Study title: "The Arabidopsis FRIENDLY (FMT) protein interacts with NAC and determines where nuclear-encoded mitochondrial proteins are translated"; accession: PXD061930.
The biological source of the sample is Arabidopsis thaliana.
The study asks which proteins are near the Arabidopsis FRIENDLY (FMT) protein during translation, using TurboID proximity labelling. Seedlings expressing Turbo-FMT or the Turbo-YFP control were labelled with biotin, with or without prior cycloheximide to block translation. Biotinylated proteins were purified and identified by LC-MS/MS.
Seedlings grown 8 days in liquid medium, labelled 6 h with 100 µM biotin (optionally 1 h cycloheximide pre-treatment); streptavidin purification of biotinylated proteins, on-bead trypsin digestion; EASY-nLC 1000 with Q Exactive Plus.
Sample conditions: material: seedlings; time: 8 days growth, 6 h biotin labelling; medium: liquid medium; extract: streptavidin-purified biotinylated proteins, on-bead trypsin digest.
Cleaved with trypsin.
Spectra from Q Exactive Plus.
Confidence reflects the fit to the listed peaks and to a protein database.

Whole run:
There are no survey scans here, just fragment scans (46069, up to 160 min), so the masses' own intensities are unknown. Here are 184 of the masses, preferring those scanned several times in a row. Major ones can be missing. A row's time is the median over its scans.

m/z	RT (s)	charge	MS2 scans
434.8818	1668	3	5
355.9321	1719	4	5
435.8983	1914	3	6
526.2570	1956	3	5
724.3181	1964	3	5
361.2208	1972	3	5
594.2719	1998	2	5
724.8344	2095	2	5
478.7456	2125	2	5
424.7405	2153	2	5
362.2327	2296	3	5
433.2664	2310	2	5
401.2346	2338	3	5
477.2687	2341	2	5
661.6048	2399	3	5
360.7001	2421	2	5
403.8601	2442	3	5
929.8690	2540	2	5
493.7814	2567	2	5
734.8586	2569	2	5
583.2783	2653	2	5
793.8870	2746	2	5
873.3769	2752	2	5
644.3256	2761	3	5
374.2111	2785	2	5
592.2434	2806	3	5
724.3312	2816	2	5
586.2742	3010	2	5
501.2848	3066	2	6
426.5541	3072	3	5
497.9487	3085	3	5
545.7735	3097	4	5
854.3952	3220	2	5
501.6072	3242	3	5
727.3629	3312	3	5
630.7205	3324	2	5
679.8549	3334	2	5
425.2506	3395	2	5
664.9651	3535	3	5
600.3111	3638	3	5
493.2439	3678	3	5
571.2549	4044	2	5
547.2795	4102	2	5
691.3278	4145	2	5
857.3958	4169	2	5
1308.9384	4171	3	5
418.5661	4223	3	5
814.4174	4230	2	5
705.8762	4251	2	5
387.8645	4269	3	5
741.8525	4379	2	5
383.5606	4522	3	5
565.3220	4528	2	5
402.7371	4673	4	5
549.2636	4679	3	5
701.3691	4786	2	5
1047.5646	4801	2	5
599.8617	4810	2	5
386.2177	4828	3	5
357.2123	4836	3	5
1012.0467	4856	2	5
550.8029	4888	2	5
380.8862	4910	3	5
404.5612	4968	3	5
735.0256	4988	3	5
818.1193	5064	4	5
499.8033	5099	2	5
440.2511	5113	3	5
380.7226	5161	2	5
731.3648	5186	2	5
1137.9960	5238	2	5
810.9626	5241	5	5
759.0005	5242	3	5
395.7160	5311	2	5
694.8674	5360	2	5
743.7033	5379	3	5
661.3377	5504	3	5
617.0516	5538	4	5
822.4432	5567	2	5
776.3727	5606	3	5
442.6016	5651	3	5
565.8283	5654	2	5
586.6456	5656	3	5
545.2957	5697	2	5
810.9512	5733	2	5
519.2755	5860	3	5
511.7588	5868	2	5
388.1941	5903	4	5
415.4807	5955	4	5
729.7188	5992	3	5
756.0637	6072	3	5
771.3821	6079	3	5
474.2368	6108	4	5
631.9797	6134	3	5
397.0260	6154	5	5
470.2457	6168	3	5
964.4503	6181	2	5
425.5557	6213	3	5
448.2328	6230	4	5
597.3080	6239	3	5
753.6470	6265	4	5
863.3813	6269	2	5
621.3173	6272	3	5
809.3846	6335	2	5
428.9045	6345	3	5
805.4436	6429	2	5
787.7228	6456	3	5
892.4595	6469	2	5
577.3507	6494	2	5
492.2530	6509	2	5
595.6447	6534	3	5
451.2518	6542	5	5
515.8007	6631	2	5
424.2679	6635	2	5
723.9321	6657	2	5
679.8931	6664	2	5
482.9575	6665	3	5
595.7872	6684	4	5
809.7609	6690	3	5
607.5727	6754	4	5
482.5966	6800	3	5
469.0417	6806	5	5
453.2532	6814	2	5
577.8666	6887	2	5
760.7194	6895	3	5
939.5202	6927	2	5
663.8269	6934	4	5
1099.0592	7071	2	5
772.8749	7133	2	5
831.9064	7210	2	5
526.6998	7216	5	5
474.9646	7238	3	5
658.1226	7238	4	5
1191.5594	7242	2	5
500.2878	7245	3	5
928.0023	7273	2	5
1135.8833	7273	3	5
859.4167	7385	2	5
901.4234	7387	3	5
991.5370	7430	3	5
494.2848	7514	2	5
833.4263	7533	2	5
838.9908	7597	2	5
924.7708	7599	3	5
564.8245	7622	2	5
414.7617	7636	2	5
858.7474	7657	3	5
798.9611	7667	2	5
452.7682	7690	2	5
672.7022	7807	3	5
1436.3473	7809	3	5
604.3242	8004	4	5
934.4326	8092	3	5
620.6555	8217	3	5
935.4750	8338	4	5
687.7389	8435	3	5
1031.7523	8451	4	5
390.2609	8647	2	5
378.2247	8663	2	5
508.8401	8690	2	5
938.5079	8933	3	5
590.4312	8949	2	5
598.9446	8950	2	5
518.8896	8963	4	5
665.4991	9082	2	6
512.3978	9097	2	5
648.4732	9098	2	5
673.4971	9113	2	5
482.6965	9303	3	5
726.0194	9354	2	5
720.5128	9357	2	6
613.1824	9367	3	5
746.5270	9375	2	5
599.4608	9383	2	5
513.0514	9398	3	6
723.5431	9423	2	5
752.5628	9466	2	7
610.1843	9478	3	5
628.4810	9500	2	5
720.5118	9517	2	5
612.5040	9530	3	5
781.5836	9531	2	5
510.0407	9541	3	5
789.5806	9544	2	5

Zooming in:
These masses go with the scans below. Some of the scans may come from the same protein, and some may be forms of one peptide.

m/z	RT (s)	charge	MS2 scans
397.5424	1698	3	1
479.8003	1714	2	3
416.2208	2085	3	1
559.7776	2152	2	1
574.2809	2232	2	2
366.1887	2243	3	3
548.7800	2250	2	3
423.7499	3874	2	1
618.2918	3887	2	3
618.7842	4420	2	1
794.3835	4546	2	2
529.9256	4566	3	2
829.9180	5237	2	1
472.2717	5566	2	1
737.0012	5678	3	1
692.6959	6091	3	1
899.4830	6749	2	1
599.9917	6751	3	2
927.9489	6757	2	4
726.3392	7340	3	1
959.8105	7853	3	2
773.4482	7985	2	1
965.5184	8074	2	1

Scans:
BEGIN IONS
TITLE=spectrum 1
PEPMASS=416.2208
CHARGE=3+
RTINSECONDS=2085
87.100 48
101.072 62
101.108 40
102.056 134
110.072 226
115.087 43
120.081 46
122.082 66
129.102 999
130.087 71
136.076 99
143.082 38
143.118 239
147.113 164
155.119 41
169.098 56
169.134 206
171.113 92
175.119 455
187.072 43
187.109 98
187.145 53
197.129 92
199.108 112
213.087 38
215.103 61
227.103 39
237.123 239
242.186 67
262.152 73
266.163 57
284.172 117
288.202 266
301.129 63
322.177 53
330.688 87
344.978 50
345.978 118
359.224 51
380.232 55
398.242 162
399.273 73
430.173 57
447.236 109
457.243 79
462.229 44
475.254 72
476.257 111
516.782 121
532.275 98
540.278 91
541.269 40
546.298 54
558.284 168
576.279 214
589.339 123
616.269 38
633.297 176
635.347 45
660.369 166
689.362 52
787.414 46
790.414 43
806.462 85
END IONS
Sequence: KAAGETLEYHK
Estimated probability: 0.99
Labelled peaks: a1+ at 101.11 | imm E at 102.06 | imm H at 110.07 | y1-H2O+ at 129.10 | y1-NH3+ at 130.09 | imm Y at 136.08 | y1+ at 147.11 | y2-H2O+ at 266.16 | y2+ at 284.17 | int(EYH) at 430.17 | y3+ at 447.24 | b5+ at 457.24 | b6-H2O+ at 540.28 | b6+ at 558.28 | y4+ at 576.28 | y5+ at 689.36 | y6+ at 790.41

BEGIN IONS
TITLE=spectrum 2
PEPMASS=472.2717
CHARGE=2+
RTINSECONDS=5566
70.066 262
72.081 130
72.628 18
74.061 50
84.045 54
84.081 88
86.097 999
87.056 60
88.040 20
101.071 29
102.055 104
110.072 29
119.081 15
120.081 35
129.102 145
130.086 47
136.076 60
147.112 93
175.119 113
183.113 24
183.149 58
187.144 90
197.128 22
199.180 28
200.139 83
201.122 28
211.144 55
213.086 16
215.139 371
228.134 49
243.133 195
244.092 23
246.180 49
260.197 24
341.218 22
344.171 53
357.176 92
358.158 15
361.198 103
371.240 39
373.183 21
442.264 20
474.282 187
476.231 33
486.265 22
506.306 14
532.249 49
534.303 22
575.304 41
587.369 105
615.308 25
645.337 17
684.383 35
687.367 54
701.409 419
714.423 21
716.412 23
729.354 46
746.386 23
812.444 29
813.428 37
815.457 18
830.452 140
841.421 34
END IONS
Sequence: LENIIWR
Estimated probability: 0.99
Labelled peaks: imm E-H2O at 84.05 | imm L/I at 86.10 | imm N at 87.06 | imm E at 102.06 | y1+ at 175.12 | int(NI-CO) at 200.14 | a2+ at 215.14 | int(NI) at 228.13 | b2+ at 243.13 | int(EN) at 244.09 | int(NII) at 341.22 | y2-NH3+ at 344.17 | b3+ at 357.18 | y2+ at 361.20 | y3+ at 474.28 | y4+ at 587.37 | y5-NH3+ at 684.38 | y5+ at 701.41 | y6-H2O+ at 812.44 | y6-NH3+ at 813.43 | y6+ at 830.45

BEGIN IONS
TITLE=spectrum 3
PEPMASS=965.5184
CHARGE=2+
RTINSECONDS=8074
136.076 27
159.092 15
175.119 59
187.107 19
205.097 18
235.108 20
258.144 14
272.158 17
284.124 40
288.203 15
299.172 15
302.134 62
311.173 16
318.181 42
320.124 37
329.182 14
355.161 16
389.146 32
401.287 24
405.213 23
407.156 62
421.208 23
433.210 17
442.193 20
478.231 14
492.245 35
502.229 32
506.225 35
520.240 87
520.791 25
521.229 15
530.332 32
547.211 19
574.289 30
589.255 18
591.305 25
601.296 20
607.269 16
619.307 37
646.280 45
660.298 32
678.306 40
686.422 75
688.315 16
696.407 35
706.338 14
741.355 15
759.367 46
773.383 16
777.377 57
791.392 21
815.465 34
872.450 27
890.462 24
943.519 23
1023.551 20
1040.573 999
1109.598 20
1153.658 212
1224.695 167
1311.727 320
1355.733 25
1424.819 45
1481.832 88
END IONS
Sequence: VSDFGLSALPQEGVELLR
Estimated probability: 0.99
Labelled peaks: y1+ at 175.12 | b2+ at 187.11 | int(FG) at 205.10 | int(GLS) at 258.14 | int(LSA) at 272.16 | b3-H2O+ at 284.12 | y2+ at 288.20 | b3+ at 302.13 | int(FGL) at 318.18 | int(DFG) at 320.12 | int(GLSA) at 329.18 | int(PQE) at 355.16 | y3+ at 401.29 | int(FGLS) at 405.21 | int(SDFG) at 407.16 | int(DFGL) at 433.21 | a5+ at 478.23 | b5+ at 506.23 | y9++ at 520.79 | y4+ at 530.33 | b6-H2O+ at 601.30 | b6+ at 619.31 | y6+ at 686.42 | b7+ at 706.34 | b8-H2O+ at 759.37 | b8+ at 777.38 | y7+ at 815.47 | b9-H2O+ at 872.45 | b9+ at 890.46 | y8+ at 943.52 | y9-NH3+ at 1023.55 | y9+ at 1040.57 | y10+ at 1153.66 | y11+ at 1224.70 | y12+ at 1311.73 | y13+ at 1424.82 | y14+ at 1481.83

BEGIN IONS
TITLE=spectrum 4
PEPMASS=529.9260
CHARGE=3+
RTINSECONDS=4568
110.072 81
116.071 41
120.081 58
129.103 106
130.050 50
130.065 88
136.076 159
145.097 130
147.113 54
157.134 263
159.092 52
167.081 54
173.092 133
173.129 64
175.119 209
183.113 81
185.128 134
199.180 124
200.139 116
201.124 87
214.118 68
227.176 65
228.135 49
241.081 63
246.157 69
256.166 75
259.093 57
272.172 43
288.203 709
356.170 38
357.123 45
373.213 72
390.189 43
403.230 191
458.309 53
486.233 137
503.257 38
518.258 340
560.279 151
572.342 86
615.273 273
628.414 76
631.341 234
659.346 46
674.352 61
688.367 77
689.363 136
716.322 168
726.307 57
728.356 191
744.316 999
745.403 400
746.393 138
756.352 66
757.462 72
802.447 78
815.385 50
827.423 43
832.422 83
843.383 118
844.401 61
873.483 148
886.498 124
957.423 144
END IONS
Sequence: AREEEEVNLDDIR
Estimated probability: 0.99
Labelled peaks: y1+ at 175.12 | int(NL-CO) at 200.14 | int(VN) at 214.12 | int(NL) at 228.14 | int(EE-H2O) at 241.08 | int(EE) at 259.09 | y2+ at 288.20 | y3+ at 403.23 | b4+ at 486.23 | y4+ at 518.26 | b5+ at 615.27 | y5+ at 631.34 | a6+ at 716.32 | b6-H2O+ at 726.31 | y6-NH3+ at 728.36 | b6+ at 744.32 | a7+ at 815.39 | y7-NH3+ at 827.42 | b7+ at 843.38 | b8+ at 957.42

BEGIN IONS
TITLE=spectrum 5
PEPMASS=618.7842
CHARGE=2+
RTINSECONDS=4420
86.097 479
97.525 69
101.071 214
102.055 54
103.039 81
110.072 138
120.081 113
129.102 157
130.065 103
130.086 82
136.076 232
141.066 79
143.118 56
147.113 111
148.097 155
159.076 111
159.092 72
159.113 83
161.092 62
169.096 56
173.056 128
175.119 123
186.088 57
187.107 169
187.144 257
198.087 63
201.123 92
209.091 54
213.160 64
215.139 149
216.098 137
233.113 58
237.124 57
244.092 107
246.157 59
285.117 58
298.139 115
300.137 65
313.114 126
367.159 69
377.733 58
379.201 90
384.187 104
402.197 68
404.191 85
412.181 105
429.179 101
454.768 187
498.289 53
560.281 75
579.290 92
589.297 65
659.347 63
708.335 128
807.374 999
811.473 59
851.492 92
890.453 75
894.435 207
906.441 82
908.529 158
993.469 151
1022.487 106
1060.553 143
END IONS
Sequence: GN[Deamidated]ASVPAMEMTK
Estimated probability: 0.98
Labelled peaks: imm E at 102.06 | y1-H2O+ at 129.10 | y1-NH3+ at 130.09 | y1+ at 147.11 | b2+ at 173.06 | a3+ at 216.10 | b3+ at 244.09 | int(PAM) at 300.14 | b4-H2O+ at 313.11 | y3+ at 379.20 | y7++ at 404.19 | b5-H2O+ at 412.18 | int(PAME) at 429.18 | y7+ at 807.37 | y8+ at 906.44 | y9+ at 993.47

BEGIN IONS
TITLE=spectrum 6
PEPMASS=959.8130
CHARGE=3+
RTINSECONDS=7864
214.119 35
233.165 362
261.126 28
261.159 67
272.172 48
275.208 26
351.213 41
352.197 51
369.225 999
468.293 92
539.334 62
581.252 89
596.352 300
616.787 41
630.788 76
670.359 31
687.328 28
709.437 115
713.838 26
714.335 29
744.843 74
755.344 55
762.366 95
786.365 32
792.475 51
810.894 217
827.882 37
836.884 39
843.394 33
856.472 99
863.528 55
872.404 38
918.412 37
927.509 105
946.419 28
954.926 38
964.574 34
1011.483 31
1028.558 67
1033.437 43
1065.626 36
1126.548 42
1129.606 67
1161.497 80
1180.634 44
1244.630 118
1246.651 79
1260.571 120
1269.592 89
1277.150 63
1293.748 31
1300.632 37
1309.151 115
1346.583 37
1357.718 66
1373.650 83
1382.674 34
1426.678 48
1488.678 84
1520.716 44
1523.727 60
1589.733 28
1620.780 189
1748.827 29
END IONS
Sequence: FIPSNTFAHYDQVLDTTAM[Oxidation]LGAVPPR
Estimated probability: 0.99
Labelled peaks: a2+ at 233.17 | int(M[Oxidation]L) at 261.13 | b2+ at 261.16 | y2+ at 272.17 | y3-H2O+ at 351.21 | y3-NH3+ at 352.20 | y3+ at 369.23 | y4+ at 468.29 | y5+ at 539.33 | y6+ at 596.35 | y13-H2O++ at 670.36 | y7+ at 709.44 | y8-CH4SO+ at 792.48 | y8+ at 856.47 | y9+ at 927.51 | b18++ at 1011.48 | y10+ at 1028.56 | y11+ at 1129.61 | y12-CH4SO+ at 1180.63 | y12+ at 1244.63 | y24-CH4SO++ at 1277.15 | y24-NH3++ at 1300.63 | y24++ at 1309.15 | y13+ at 1357.72 | b13+ at 1520.72 | b15+ at 1748.83

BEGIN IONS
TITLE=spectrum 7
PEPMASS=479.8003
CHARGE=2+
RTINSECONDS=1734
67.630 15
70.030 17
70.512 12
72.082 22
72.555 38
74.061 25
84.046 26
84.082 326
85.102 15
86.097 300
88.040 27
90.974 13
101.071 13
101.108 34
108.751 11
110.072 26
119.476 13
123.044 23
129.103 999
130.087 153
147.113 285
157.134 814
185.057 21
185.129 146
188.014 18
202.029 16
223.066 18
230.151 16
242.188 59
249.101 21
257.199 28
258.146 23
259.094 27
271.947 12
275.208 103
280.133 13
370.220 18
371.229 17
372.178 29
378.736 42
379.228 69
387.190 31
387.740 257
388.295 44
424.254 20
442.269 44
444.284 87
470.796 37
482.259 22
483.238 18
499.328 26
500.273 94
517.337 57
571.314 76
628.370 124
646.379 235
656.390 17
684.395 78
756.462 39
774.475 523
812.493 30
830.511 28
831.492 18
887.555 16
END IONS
Sequence: AIKEEIKK
Estimated probability: 0.99
Labelled peaks: imm E-H2O at 84.05 | imm K-NH3 at 84.08 | imm L/I at 86.10 | imm K at 101.11 | y1-H2O+ at 129.10 | y1-NH3+ at 130.09 | y1+ at 147.11 | a2+ at 157.13 | b2+ at 185.13 | int(KE-CO) at 230.15 | int(IK) at 242.19 | y2-H2O+ at 257.20 | int(KE) at 258.15 | int(EE) at 259.09 | y2+ at 275.21 | int(IKE) at 371.23 | int(EEI) at 372.18 | y6-H2O++ at 378.74 | y6-NH3++ at 379.23 | int(KEE) at 387.19 | y6++ at 387.74 | y3+ at 388.30 | b4-H2O+ at 424.25 | b4+ at 442.27 | y7++ at 444.28 | precursor-H2O++ at 470.80 | y4-H2O+ at 499.33 | int(IKEE) at 500.27 | y4+ at 517.34 | b5+ at 571.31 | y5-H2O+ at 628.37 | y5+ at 646.38 | b6+ at 684.40 | y6-H2O+ at 756.46 | y6+ at 774.48 | b7+ at 812.49 | y7+ at 887.56

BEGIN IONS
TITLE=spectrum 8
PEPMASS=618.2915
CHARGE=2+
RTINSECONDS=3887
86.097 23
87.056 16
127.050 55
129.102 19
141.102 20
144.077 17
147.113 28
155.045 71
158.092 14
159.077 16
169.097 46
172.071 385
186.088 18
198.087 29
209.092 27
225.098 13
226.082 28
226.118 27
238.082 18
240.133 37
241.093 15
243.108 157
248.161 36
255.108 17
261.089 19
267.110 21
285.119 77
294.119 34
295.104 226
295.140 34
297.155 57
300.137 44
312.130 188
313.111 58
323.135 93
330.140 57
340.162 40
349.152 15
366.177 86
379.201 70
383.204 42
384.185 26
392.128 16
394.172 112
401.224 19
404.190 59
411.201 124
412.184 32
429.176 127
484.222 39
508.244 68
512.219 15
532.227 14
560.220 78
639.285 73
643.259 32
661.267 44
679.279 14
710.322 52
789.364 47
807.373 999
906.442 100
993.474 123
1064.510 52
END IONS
Compared with scan 5, the neutral mass is about 0.99 Da lighter. The peaks in common include that scan's y1+, y3+, y7+, y7++, y8+ and y9+. Moved by the same mass: scan 5's b2+ to 172.07, b3+ to 243.11.
Sequence: GNASVPAMEMTK
Estimated probability: 0.99
Labelled peaks: imm N at 87.06 | y1-H2O+ at 129.10 | int(PA-CO) at 141.10 | a2+ at 144.08 | y1+ at 147.11 | b2-NH3+ at 155.05 | int(NA-CO) at 158.09 | int(AS) at 159.08 | int(PA) at 169.10 | b2+ at 172.07 | int(NA) at 186.09 | b3-H2O+ at 225.10 | b3-NH3+ at 226.08 | b3+ at 243.11 | y2+ at 248.16 | int(ME) at 261.09 | int(PAM) at 300.14 | b4-H2O+ at 312.13 | b4-NH3+ at 313.11 | b4+ at 330.14 | y3+ at 379.20 | int(MEM) at 392.13 | y7++ at 404.19 | b5-H2O+ at 411.20 | b5-NH3+ at 412.18 | y4+ at 508.24 | int(PAMEM) at 560.22 | y5+ at 639.29 | int(PAMEMT) at 661.27 | y6+ at 710.32 | y7-H2O+ at 789.36 | y7+ at 807.37 | y8+ at 906.44 | y9+ at 993.47 | y10+ at 1064.51

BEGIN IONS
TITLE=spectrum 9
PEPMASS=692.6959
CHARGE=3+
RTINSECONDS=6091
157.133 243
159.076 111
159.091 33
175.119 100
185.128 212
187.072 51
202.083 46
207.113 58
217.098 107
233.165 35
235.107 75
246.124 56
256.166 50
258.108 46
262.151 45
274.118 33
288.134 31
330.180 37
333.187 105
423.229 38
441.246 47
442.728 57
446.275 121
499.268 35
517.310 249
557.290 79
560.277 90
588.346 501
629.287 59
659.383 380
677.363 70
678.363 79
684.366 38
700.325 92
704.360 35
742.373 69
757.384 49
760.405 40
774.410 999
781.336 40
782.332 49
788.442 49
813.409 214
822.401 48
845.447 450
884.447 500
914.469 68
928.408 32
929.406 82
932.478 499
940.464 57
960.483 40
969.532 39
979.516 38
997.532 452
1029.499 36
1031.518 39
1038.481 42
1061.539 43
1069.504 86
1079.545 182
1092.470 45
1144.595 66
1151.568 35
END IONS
Sequence: ALAGQKDEALFSAN[Deamidated]AAALASR
Estimated probability: 0.99
Labelled peaks: a2+ at 157.13 | int(SA) at 159.08 | y1+ at 175.12 | b2+ at 185.13 | int(AN[Deamidated]) at 187.07 | int(FS-CO) at 207.11 | int(FS-H2O) at 217.10 | int(FS) at 235.11 | b3+ at 256.17 | int(AN[Deamidated]A) at 258.11 | y2+ at 262.15 | y3+ at 333.19 | y9++ at 423.23 | b5+ at 441.25 | b9++ at 442.73 | y4+ at 446.28 | b10++ at 499.27 | y5+ at 517.31 | y6+ at 588.35 | y7+ at 659.38 | b7+ at 684.37 | y8-NH3+ at 757.38 | y8+ at 774.41 | b8+ at 813.41 | y9+ at 845.45 | b9+ at 884.45 | y10-H2O+ at 914.47 | y10+ at 932.48 | a10+ at 969.53 | b10-H2O+ at 979.52 | b10+ at 997.53 | y11-H2O+ at 1061.54 | y11+ at 1079.55 | b11+ at 1144.60

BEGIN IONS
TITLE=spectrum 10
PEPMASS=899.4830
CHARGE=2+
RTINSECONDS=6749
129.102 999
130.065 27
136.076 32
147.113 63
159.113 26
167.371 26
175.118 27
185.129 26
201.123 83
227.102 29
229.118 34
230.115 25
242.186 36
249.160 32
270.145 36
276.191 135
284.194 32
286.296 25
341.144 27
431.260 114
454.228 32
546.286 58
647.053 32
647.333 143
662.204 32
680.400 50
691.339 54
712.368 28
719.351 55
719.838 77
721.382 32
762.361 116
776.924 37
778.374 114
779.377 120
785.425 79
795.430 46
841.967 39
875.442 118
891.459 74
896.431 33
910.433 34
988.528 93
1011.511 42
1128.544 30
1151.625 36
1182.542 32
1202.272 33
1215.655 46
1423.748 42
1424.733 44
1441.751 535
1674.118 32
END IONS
Sequence: DLKPENLLLDTN[Deamidated]GNLK
Estimated probability: 0.98
Labelled peaks: y1-H2O+ at 129.10 | y1+ at 147.11 | a2+ at 201.12 | int(PE) at 227.10 | b2+ at 229.12 | y2-H2O+ at 242.19 | int(PEN) at 341.14 | y4+ at 431.26 | int(PENL) at 454.23 | y5+ at 546.29 | y6+ at 647.33 | int(PENLLL) at 680.40 | y13-H2O++ at 712.37 | y13++ at 721.38 | y7+ at 762.36 | y14++ at 785.43 | y15++ at 841.97 | y8+ at 875.44 | y9+ at 988.53 | b10+ at 1151.63 | y11+ at 1215.66 | y13-H2O+ at 1423.75 | b13+ at 1424.73 | y13+ at 1441.75

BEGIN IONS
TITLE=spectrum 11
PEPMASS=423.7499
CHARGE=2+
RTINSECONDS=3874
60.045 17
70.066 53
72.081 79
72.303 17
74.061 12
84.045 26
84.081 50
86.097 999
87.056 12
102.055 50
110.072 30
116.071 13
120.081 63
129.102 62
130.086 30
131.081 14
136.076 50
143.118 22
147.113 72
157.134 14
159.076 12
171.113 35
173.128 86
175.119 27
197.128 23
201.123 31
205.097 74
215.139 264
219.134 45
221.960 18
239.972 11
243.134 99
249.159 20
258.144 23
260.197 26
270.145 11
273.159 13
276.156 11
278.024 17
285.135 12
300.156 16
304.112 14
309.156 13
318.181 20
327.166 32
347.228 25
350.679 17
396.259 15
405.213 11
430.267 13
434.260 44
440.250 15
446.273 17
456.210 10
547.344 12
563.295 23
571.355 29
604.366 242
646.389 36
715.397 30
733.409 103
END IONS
Sequence: LEGLSSIK
Estimated probability: 0.99
Labelled peaks: imm S at 60.05 | imm E-H2O at 84.05 | imm K-NH3 at 84.08 | imm L/I at 86.10 | imm E at 102.06 | y1-H2O+ at 129.10 | y1-NH3+ at 130.09 | int(GL-CO) at 143.12 | y1+ at 147.11 | int(GL) at 171.11 | int(LS-CO) at 173.13 | int(LS) at 201.12 | a2+ at 215.14 | b2+ at 243.13 | int(GLS) at 258.14 | y2+ at 260.20 | b3+ at 300.16 | y3+ at 347.23 | y4+ at 434.26 | y5+ at 547.34 | y6+ at 604.37 | y7-H2O+ at 715.40 | y7+ at 733.41

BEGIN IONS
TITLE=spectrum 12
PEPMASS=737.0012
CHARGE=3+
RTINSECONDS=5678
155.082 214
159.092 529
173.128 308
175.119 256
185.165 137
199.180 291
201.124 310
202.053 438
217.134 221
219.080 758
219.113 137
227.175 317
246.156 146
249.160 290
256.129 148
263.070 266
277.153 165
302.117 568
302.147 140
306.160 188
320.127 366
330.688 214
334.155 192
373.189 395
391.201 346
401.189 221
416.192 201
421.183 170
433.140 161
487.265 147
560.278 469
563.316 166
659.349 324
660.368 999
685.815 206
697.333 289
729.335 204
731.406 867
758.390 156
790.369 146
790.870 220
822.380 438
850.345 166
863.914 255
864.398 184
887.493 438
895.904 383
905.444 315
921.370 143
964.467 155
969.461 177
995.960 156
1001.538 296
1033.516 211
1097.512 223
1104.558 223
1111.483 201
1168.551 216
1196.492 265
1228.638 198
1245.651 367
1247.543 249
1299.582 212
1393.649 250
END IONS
Sequence: AM[Oxidation]TVFWSAMAQSM[Dioxidation]TSRPMK
Estimated probability: 0.60
Other candidates: AM[Oxidation]TVFWSAMAQSMTSRPM[Dioxidation]K 0.30
Localization is not certain.
Labelled peaks (first sequence): b2-CH4SO+ at 155.08 | imm W at 159.09 | b2+ at 219.08 | b3-CH4SO+ at 256.13 | b3-H2O+ at 302.12 | b3+ at 320.13 | b4-H2O+ at 401.19 | y12++ at 685.82 | y13++ at 729.34 | y14++ at 822.38 | y7-H2O+ at 864.40 | y15++ at 895.90 | y8+ at 969.46 | y17++ at 995.96 | y9+ at 1097.51 | y10+ at 1168.55 | y11+ at 1299.58

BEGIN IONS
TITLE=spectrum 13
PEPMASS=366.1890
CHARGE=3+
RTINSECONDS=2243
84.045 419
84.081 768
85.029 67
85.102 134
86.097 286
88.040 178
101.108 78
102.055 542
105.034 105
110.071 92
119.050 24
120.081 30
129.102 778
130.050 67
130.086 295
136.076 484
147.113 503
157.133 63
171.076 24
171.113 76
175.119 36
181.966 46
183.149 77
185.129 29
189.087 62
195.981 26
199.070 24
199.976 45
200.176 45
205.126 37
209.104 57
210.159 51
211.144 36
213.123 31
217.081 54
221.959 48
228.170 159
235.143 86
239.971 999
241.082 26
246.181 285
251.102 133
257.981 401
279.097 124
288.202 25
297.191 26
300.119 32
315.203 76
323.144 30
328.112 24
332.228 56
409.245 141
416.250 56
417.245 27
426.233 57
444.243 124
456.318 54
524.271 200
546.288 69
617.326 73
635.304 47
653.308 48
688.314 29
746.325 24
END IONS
Sequence: KVSEEDYVK
Estimated probability: 0.99
Labelled peaks: imm E-H2O at 84.05 | imm K-NH3 at 84.08 | imm D at 88.04 | a1+ at 101.11 | imm E at 102.06 | y1-H2O+ at 129.10 | y1-NH3+ at 130.09 | imm Y at 136.08 | y1+ at 147.11 | a2+ at 200.18 | y3++ at 205.13 | b2-H2O+ at 210.16 | b2-NH3+ at 211.14 | b2+ at 228.17 | y2+ at 246.18 | b3-H2O+ at 297.19 | b3+ at 315.20 | y3+ at 409.25 | a4+ at 416.25 | b4-H2O+ at 426.23 | b4+ at 444.24 | y4+ at 524.27 | y5-H2O+ at 635.30 | y5+ at 653.31 | b6+ at 688.31

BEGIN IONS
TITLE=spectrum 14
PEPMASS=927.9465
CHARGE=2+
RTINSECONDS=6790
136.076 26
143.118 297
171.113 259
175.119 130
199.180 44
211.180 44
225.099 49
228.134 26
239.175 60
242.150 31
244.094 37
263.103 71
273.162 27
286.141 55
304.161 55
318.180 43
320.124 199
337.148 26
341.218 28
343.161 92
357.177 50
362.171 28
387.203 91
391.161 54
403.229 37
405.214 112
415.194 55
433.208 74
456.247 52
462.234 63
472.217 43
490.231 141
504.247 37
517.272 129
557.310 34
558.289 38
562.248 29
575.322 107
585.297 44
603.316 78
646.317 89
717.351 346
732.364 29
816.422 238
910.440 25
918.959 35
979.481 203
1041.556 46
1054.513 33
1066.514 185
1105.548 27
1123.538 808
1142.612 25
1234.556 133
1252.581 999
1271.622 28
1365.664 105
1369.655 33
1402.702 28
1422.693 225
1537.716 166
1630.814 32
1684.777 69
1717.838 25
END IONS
Sequence: AVFDGIEGSYVAENVER
Estimated probability: 0.99
Labelled peaks: imm Y at 136.08 | a2+ at 143.12 | b2+ at 171.11 | y1+ at 175.12 | int(EN) at 244.09 | int(FD) at 263.10 | int(DGI) at 286.14 | y2+ at 304.16 | b3+ at 318.18 | int(FDG) at 320.12 | int(ENV) at 343.16 | int(GIEG) at 357.18 | int(VFD) at 362.17 | y3+ at 403.23 | a4+ at 405.21 | b4-H2O+ at 415.19 | b4+ at 433.21 | a5+ at 462.23 | b5-H2O+ at 472.22 | b5+ at 490.23 | y4+ at 517.27 | a6+ at 575.32 | b6-H2O+ at 585.30 | b6+ at 603.32 | y5+ at 646.32 | y6+ at 717.35 | b7+ at 732.36 | y7+ at 816.42 | y8+ at 979.48 | y9+ at 1066.51 | y10+ at 1123.54 | y11-H2O+ at 1234.56 | y11+ at 1252.58 | y12+ at 1365.66 | y13+ at 1422.69 | y14+ at 1537.72 | y15+ at 1684.78

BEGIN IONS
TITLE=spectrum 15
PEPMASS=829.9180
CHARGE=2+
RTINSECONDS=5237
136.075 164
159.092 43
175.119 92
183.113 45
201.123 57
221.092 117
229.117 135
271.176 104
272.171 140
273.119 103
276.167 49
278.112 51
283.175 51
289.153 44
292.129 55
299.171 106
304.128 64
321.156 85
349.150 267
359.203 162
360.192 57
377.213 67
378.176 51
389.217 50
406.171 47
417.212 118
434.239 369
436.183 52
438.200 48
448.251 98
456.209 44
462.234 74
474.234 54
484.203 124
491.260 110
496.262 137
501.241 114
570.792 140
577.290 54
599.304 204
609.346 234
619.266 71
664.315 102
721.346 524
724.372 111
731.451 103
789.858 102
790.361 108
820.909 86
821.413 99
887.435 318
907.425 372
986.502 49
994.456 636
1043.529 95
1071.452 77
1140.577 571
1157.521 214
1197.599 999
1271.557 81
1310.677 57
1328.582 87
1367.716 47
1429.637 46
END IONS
Sequence: YGAGIGPGVYDIHSPR
Estimated probability: 0.99
Labelled peaks: imm Y at 136.08 | y1+ at 175.12 | b2+ at 221.09 | y2+ at 272.17 | b3+ at 292.13 | int(GAGI) at 299.17 | a4+ at 321.16 | b4+ at 349.15 | y3+ at 359.20 | int(PGVY) at 417.21 | a5+ at 434.24 | b5+ at 462.23 | y4+ at 496.26 | b6-H2O+ at 501.24 | y10++ at 570.79 | y11++ at 599.30 | y5+ at 609.35 | y6+ at 724.37 | precursor-H2O++ at 820.91 | precursor-H2O++ isotope at 821.41 | y7+ at 887.44 | y8+ at 986.50 | y9+ at 1043.53 | y10+ at 1140.58 | y11+ at 1197.60 | y12+ at 1310.68 | y13+ at 1367.72
Likely interfering peptide: LDTGNYSWGSEATTR (2+), giving b2+ at 229.12 | y2+ at 276.17 | y3+ at 377.21 | y4+ at 448.25 | y5+ at 577.29 | y7+ at 721.35 | y8+ at 907.43 | y9+ at 994.46 | y10+ at 1157.52 | y11+ at 1271.56 | y12+ at 1328.58 | y13+ at 1429.64

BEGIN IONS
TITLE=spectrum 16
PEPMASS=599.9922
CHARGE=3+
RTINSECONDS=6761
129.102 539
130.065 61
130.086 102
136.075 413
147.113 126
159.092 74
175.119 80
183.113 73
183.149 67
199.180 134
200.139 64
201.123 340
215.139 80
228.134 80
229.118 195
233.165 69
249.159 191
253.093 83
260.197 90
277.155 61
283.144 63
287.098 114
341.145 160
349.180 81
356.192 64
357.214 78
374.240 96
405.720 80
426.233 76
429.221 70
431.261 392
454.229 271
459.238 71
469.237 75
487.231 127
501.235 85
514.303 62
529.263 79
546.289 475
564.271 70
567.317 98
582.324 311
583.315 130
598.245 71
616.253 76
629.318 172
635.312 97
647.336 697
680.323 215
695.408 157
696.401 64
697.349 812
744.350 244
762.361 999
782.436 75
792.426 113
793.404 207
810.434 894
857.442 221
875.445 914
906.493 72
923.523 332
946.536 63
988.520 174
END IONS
Same neutral mass as scan 10, in a different charge state and at about the same time. The peaks in common include scan 10's b2+, y1+, y4+, y5+, y6+, y7+ and y8+.
Sequence: DLKPENLLLDTN[Deamidated]GNLK
Estimated probability: 0.99
Labelled peaks: y1-H2O+ at 129.10 | y1-NH3+ at 130.09 | y1+ at 147.11 | int(NL-CO) at 200.14 | a2+ at 201.12 | int(NL) at 228.13 | b2+ at 229.12 | y2+ at 260.20 | int(N[Deamidated]GN) at 287.10 | int(PEN) at 341.15 | b6++ at 349.18 | b3+ at 357.21 | y3+ at 374.24 | b7++ at 405.72 | y8-H2O++ at 429.22 | y4+ at 431.26 | int(PENL) at 454.23 | int(KPEN) at 469.24 | y5-NH3+ at 529.26 | y5+ at 546.29 | b10-H2O++ at 567.32 | y6+ at 647.34 | b6-NH3+ at 680.32 | b6+ at 697.35 | y7-H2O+ at 744.35 | y7+ at 762.36 | a7+ at 782.44 | b7-H2O+ at 792.43 | b7-NH3+ at 793.40 | b7+ at 810.43 | y8-H2O+ at 857.44 | y8+ at 875.45 | b8-NH3+ at 906.49 | b8+ at 923.52

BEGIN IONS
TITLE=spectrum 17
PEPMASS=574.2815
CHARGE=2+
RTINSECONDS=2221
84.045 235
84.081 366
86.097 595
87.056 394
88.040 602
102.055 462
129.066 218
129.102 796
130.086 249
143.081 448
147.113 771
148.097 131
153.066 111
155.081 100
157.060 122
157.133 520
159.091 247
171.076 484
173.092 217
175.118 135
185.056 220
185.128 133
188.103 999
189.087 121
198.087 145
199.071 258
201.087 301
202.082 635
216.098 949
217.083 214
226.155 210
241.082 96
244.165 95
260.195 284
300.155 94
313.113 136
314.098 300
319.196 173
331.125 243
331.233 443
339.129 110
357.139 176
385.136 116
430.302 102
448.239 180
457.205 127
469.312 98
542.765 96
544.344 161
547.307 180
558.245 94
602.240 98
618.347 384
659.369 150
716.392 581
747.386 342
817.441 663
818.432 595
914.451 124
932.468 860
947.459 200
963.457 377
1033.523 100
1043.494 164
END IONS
Sequence: NTDTGDNVAIK
Estimated probability: 0.99
Labelled peaks: imm K-NH3 at 84.08 | imm L/I at 86.10 | a1+ at 87.06 | imm D at 88.04 | y1-H2O+ at 129.10 | y1-NH3+ at 130.09 | y1+ at 147.11 | int(AI-CO) at 157.13 | int(AI) at 185.13 | a2+ at 188.10 | int(TD-CO) at 189.09 | b2-H2O+ at 198.09 | b2-NH3+ at 199.07 | b2+ at 216.10 | int(TD) at 217.08 | y2+ at 260.20 | b3-H2O+ at 313.11 | b3-NH3+ at 314.10 | b3+ at 331.13 | y3+ at 331.23 | y4+ at 430.30 | y5+ at 544.34 | y6+ at 659.37 | y7+ at 716.39 | y8+ at 817.44 | y9-H2O+ at 914.45 | y9+ at 932.47 | y10+ at 1033.52
Likely interfering peptide: SNEAEAVETAK (2+), giving b2+ at 202.08 | y3+ at 319.20 | y4+ at 448.24 | y5+ at 547.31 | b6+ at 602.24 | y6+ at 618.35 | y7+ at 747.39

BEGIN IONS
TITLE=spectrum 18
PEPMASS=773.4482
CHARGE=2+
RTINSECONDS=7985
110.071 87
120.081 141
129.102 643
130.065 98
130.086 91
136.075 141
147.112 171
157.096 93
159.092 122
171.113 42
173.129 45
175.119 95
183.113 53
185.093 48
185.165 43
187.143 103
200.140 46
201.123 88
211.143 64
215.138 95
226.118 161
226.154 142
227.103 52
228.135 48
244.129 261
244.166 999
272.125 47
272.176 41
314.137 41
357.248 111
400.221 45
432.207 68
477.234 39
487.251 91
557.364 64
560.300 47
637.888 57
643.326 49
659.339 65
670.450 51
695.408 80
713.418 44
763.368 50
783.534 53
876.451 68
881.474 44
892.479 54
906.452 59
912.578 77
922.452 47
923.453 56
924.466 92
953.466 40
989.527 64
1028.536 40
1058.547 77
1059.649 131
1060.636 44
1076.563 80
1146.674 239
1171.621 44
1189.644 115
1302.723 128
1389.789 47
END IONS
Sequence: GVDKSFELLSLLPK
Estimated probability: 0.99
Labelled peaks: imm F at 120.08 | a2+ at 129.10 | y1-NH3+ at 130.09 | y1+ at 147.11 | b2+ at 157.10 | int(LS-CO) at 173.13 | int(LS-H2O) at 183.11 | int(LS) at 201.12 | int(LP) at 211.14 | y2-H2O+ at 226.15 | a3+ at 244.13 | y2+ at 244.17 | b3+ at 272.13 | y3+ at 357.25 | b4+ at 400.22 | int(SFEL) at 477.23 | b5+ at 487.25 | y5+ at 557.36 | y11++ at 637.89 | y6+ at 670.45 | y12++ at 695.41 | b7+ at 763.37 | y7+ at 783.53 | b8+ at 876.45 | y8+ at 912.58 | b9+ at 989.53 | b10-H2O+ at 1058.55 | y9+ at 1059.65 | b10+ at 1076.56 | y10+ at 1146.67 | b11-H2O+ at 1171.62 | b11+ at 1189.64 | b12+ at 1302.72 | y12+ at 1389.79

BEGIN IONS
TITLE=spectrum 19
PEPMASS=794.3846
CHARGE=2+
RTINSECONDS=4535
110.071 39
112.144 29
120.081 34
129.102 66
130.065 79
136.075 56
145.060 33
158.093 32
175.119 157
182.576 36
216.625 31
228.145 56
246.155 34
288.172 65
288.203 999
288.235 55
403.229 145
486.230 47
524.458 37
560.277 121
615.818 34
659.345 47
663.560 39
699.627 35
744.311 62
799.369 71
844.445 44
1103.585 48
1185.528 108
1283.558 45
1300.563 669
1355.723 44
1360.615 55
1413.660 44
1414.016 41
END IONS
Same neutral mass as scan 4, in a different charge state. Shared peaks include that scan's b4+, b6+, y1+, y2+ and y3+.
Sequence: AREEEEVNLDDIR
Estimated probability: 0.99
Labelled peaks: y1-NH3+ at 158.09 | y1+ at 175.12 | b2+ at 228.15 | y2+ at 288.20 | y3+ at 403.23 | b4+ at 486.23 | b6+ at 744.31 | y7+ at 844.45 | b10+ at 1185.53 | b11+ at 1300.56 | y11+ at 1360.62 | b12+ at 1413.66

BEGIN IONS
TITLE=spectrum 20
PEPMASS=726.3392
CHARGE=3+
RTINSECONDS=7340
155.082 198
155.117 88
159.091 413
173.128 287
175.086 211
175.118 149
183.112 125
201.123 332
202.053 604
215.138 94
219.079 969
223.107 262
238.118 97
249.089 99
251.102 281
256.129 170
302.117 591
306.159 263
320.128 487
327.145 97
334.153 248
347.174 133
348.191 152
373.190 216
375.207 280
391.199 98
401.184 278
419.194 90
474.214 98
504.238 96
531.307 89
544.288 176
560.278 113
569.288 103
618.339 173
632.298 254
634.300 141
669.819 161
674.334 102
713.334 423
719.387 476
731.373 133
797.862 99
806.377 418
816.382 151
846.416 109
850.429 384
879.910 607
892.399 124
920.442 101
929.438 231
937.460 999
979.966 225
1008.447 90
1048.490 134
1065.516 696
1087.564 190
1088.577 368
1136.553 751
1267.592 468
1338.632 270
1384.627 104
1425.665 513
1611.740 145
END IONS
Sequence: AM[Oxidation]TVFWSAMAQSMTSRPMK
Estimated probability: 0.99
Labelled peaks: b2-CH4SO+ at 155.08 | imm W at 159.09 | int(TV-CO) at 173.13 | int(TV-H2O) at 183.11 | int(TV) at 201.12 | b2+ at 219.08 | int(M[Oxidation]T) at 249.09 | b3-CH4SO+ at 256.13 | b3-H2O+ at 302.12 | int(FW-CO) at 306.16 | b3+ at 320.13 | int(FW) at 334.15 | int(TVF) at 348.19 | y3+ at 375.21 | a4+ at 391.20 | b4-H2O+ at 401.18 | b4+ at 419.19 | y4+ at 531.31 | y5+ at 618.34 | y11++ at 634.30 | y12++ at 669.82 | y13++ at 713.33 | y6+ at 719.39 | y14-NH3++ at 797.86 | y14++ at 806.38 | b8-CH4SO+ at 846.42 | y7+ at 850.43 | y15++ at 879.91 | b8-H2O+ at 892.40 | y16++ at 929.44 | y8+ at 937.46 | y17++ at 979.97 | y9-NH3+ at 1048.49 | y9+ at 1065.52 | y10+ at 1136.55 | y11+ at 1267.59 | y12+ at 1338.63 | y13+ at 1425.67 | y14+ at 1611.74

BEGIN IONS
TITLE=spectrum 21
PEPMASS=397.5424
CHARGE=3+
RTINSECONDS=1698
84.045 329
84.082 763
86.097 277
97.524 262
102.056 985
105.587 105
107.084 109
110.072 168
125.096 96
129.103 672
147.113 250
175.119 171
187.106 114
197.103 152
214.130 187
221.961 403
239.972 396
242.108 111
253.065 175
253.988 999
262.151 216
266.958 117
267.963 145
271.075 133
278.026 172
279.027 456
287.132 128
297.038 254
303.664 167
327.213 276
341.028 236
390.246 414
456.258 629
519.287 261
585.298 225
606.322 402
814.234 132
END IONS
Sequence: GRLEESESRK
Estimated probability: 0.99
Labelled peaks: imm E-H2O at 84.05 | imm K-NH3 at 84.08 | imm L/I at 86.10 | imm E at 102.06 | y1-H2O+ at 129.10 | y1+ at 147.11 | b2-NH3+ at 197.10 | b2+ at 214.13 | y5++ at 303.66 | b3+ at 327.21 | y3+ at 390.25 | b4+ at 456.26 | y4+ at 519.29 | b5+ at 585.30 | y5+ at 606.32

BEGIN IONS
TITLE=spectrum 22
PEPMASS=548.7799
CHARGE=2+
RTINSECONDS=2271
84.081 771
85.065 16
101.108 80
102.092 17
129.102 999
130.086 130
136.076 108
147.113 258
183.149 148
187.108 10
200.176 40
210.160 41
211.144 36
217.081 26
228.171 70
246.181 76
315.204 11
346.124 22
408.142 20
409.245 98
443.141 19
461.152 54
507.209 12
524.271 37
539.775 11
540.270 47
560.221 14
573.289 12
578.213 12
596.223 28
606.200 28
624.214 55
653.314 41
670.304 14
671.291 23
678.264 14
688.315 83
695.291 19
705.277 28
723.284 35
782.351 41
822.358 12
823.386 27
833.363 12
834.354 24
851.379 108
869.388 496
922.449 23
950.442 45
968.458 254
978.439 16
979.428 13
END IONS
Same neutral mass as scan 13, at another charge and at about the same time. The peaks in common include that scan's b2+, b3+, b6+, y1+, y2+, y3+, y4+ and y5+.
Sequence: KVSEEDYVK
Estimated probability: 0.99
Labelled peaks: imm K-NH3 at 84.08 | a1+ at 101.11 | y1-H2O+ at 129.10 | y1-NH3+ at 130.09 | imm Y at 136.08 | y1+ at 147.11 | int(VS) at 187.11 | a2+ at 200.18 | b2-H2O+ at 210.16 | b2-NH3+ at 211.14 | int(SE) at 217.08 | b2+ at 228.17 | y2+ at 246.18 | b3+ at 315.20 | int(SEE) at 346.12 | int(EDY) at 408.14 | y3+ at 409.25 | int(SEED) at 461.15 | int(EDYV) at 507.21 | y4+ at 524.27 | precursor-H2O++ at 539.78 | precursor-NH3++ at 540.27 | b5+ at 573.29 | y5+ at 653.31 | b6-H2O+ at 670.30 | b6-NH3+ at 671.29 | b6+ at 688.32 | y6+ at 782.35 | a7+ at 823.39 | b7-H2O+ at 833.36 | b7-NH3+ at 834.35 | b7+ at 851.38 | y7+ at 869.39 | a8+ at 922.45 | b8+ at 950.44 | y8+ at 968.46

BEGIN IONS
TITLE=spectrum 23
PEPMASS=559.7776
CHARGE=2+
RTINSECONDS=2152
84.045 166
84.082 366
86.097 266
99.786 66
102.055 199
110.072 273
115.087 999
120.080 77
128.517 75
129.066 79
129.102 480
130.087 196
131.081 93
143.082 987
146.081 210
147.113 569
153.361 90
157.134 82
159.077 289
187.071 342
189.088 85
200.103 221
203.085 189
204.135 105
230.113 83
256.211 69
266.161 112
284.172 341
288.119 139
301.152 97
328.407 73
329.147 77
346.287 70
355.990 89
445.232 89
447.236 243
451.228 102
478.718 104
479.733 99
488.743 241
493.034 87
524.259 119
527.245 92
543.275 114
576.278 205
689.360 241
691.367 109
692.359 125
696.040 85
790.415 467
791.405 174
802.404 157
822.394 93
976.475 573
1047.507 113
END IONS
Against scan 1, the neutral mass is about 128.10 Da lighter. Shared peaks include scan 1's y1+, y2+, y3+, y4+, y5+ and y6+. Shifted by that mass: scan 1's b5+ to 329.15 (b4+ here).
Sequence: AAGETLEYHK
Estimated probability: 0.99
Labelled peaks: imm E-H2O at 84.05 | imm K-NH3 at 84.08 | imm L/I at 86.10 | imm E at 102.06 | imm H at 110.07 | a2+ at 115.09 | int(AG) at 129.07 | y1-H2O+ at 129.10 | y1-NH3+ at 130.09 | b2+ at 143.08 | y1+ at 147.11 | int(GE-CO) at 159.08 | int(GE) at 187.07 | b3+ at 200.10 | y2-H2O+ at 266.16 | y2+ at 284.17 | int(GET) at 288.12 | a4+ at 301.15 | b4+ at 329.15 | y3+ at 447.24 | y7-H2O++ at 451.23 | y8-H2O++ at 479.73 | y8++ at 488.74 | y9++ at 524.26 | b6+ at 543.28 | y4+ at 576.28 | y5+ at 689.36 | y6+ at 790.42 | y8+ at 976.48 | y9+ at 1047.51

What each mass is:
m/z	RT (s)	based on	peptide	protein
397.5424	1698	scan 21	GRLEESESRK	CIPK24
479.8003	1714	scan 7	AIKEEIKK	MS1 (or a close relative)
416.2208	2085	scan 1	KAAGETLEYHK	CIPK24
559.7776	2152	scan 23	AAGETLEYHK	CIPK24
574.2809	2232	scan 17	NTDTGDNVAIK	CIPK24
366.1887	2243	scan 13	KVSEEDYVK	MS1
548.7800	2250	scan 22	KVSEEDYVK	MS1
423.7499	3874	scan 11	LEGLSSIK	CIPK24
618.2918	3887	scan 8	GNASVPAMEMTK	MS1 (or a close relative)
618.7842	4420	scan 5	GN[Deamidated]ASVPAMEMTK	MS1 (or a close relative)
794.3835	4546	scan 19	AREEEEVNLDDIR	CIPK24
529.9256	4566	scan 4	AREEEEVNLDDIR	CIPK24
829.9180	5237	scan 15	YGAGIGPGVYDIHSPR	MS1 (or a close relative)
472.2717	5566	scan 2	LENIIWR	CIPK24
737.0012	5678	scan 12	AM[Oxidation]TVFWSAMAQSM[Dioxidation]TSRPMK (site uncertain)	MS1
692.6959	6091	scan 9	ALAGQKDEALFSAN[Deamidated]AAALASR	MS1
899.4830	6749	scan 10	DLKPENLLLDTN[Deamidated]GNLK	CIPK24
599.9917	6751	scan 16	DLKPENLLLDTN[Deamidated]GNLK	CIPK24
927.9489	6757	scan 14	AVFDGIEGSYVAENVER	CIPK24
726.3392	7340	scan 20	AM[Oxidation]TVFWSAMAQSMTSRPMK	MS1
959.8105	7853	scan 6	FIPSNTFAHYDQVLDTTAM[Oxidation]LGAVPPR	MS1
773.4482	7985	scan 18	GVDKSFELLSLLPK	MS1
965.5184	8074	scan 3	VSDFGLSALPQEGVELLR	CIPK24

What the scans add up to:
- Scans 1, 2, 3, 4, 10, 11, 14, 16, 17, 19, 21 and 23: 10 peptides of CBL-interacting serine/threonine-protein kinase 24 (CIPK24, Q9LDI3). These scans cover residues 30-40, 104-113, 134-167, 273-302, 374-381, 405-415 and 424-430 of its 446 residues.
- Scans 5, 6, 7, 8, 9, 12, 13, 15, 18, 20 and 22: 8 peptides of 5-methyltetrahydropteroyltriglutamate--homocysteine methyltransferase 1 (MS1, O50008). These scans cover residues 56-81, 100-111, 170-183, 367-387, 457-473, 537-555 and 689-704 of its 765 residues. 3 of the peptides could also come from a close relative.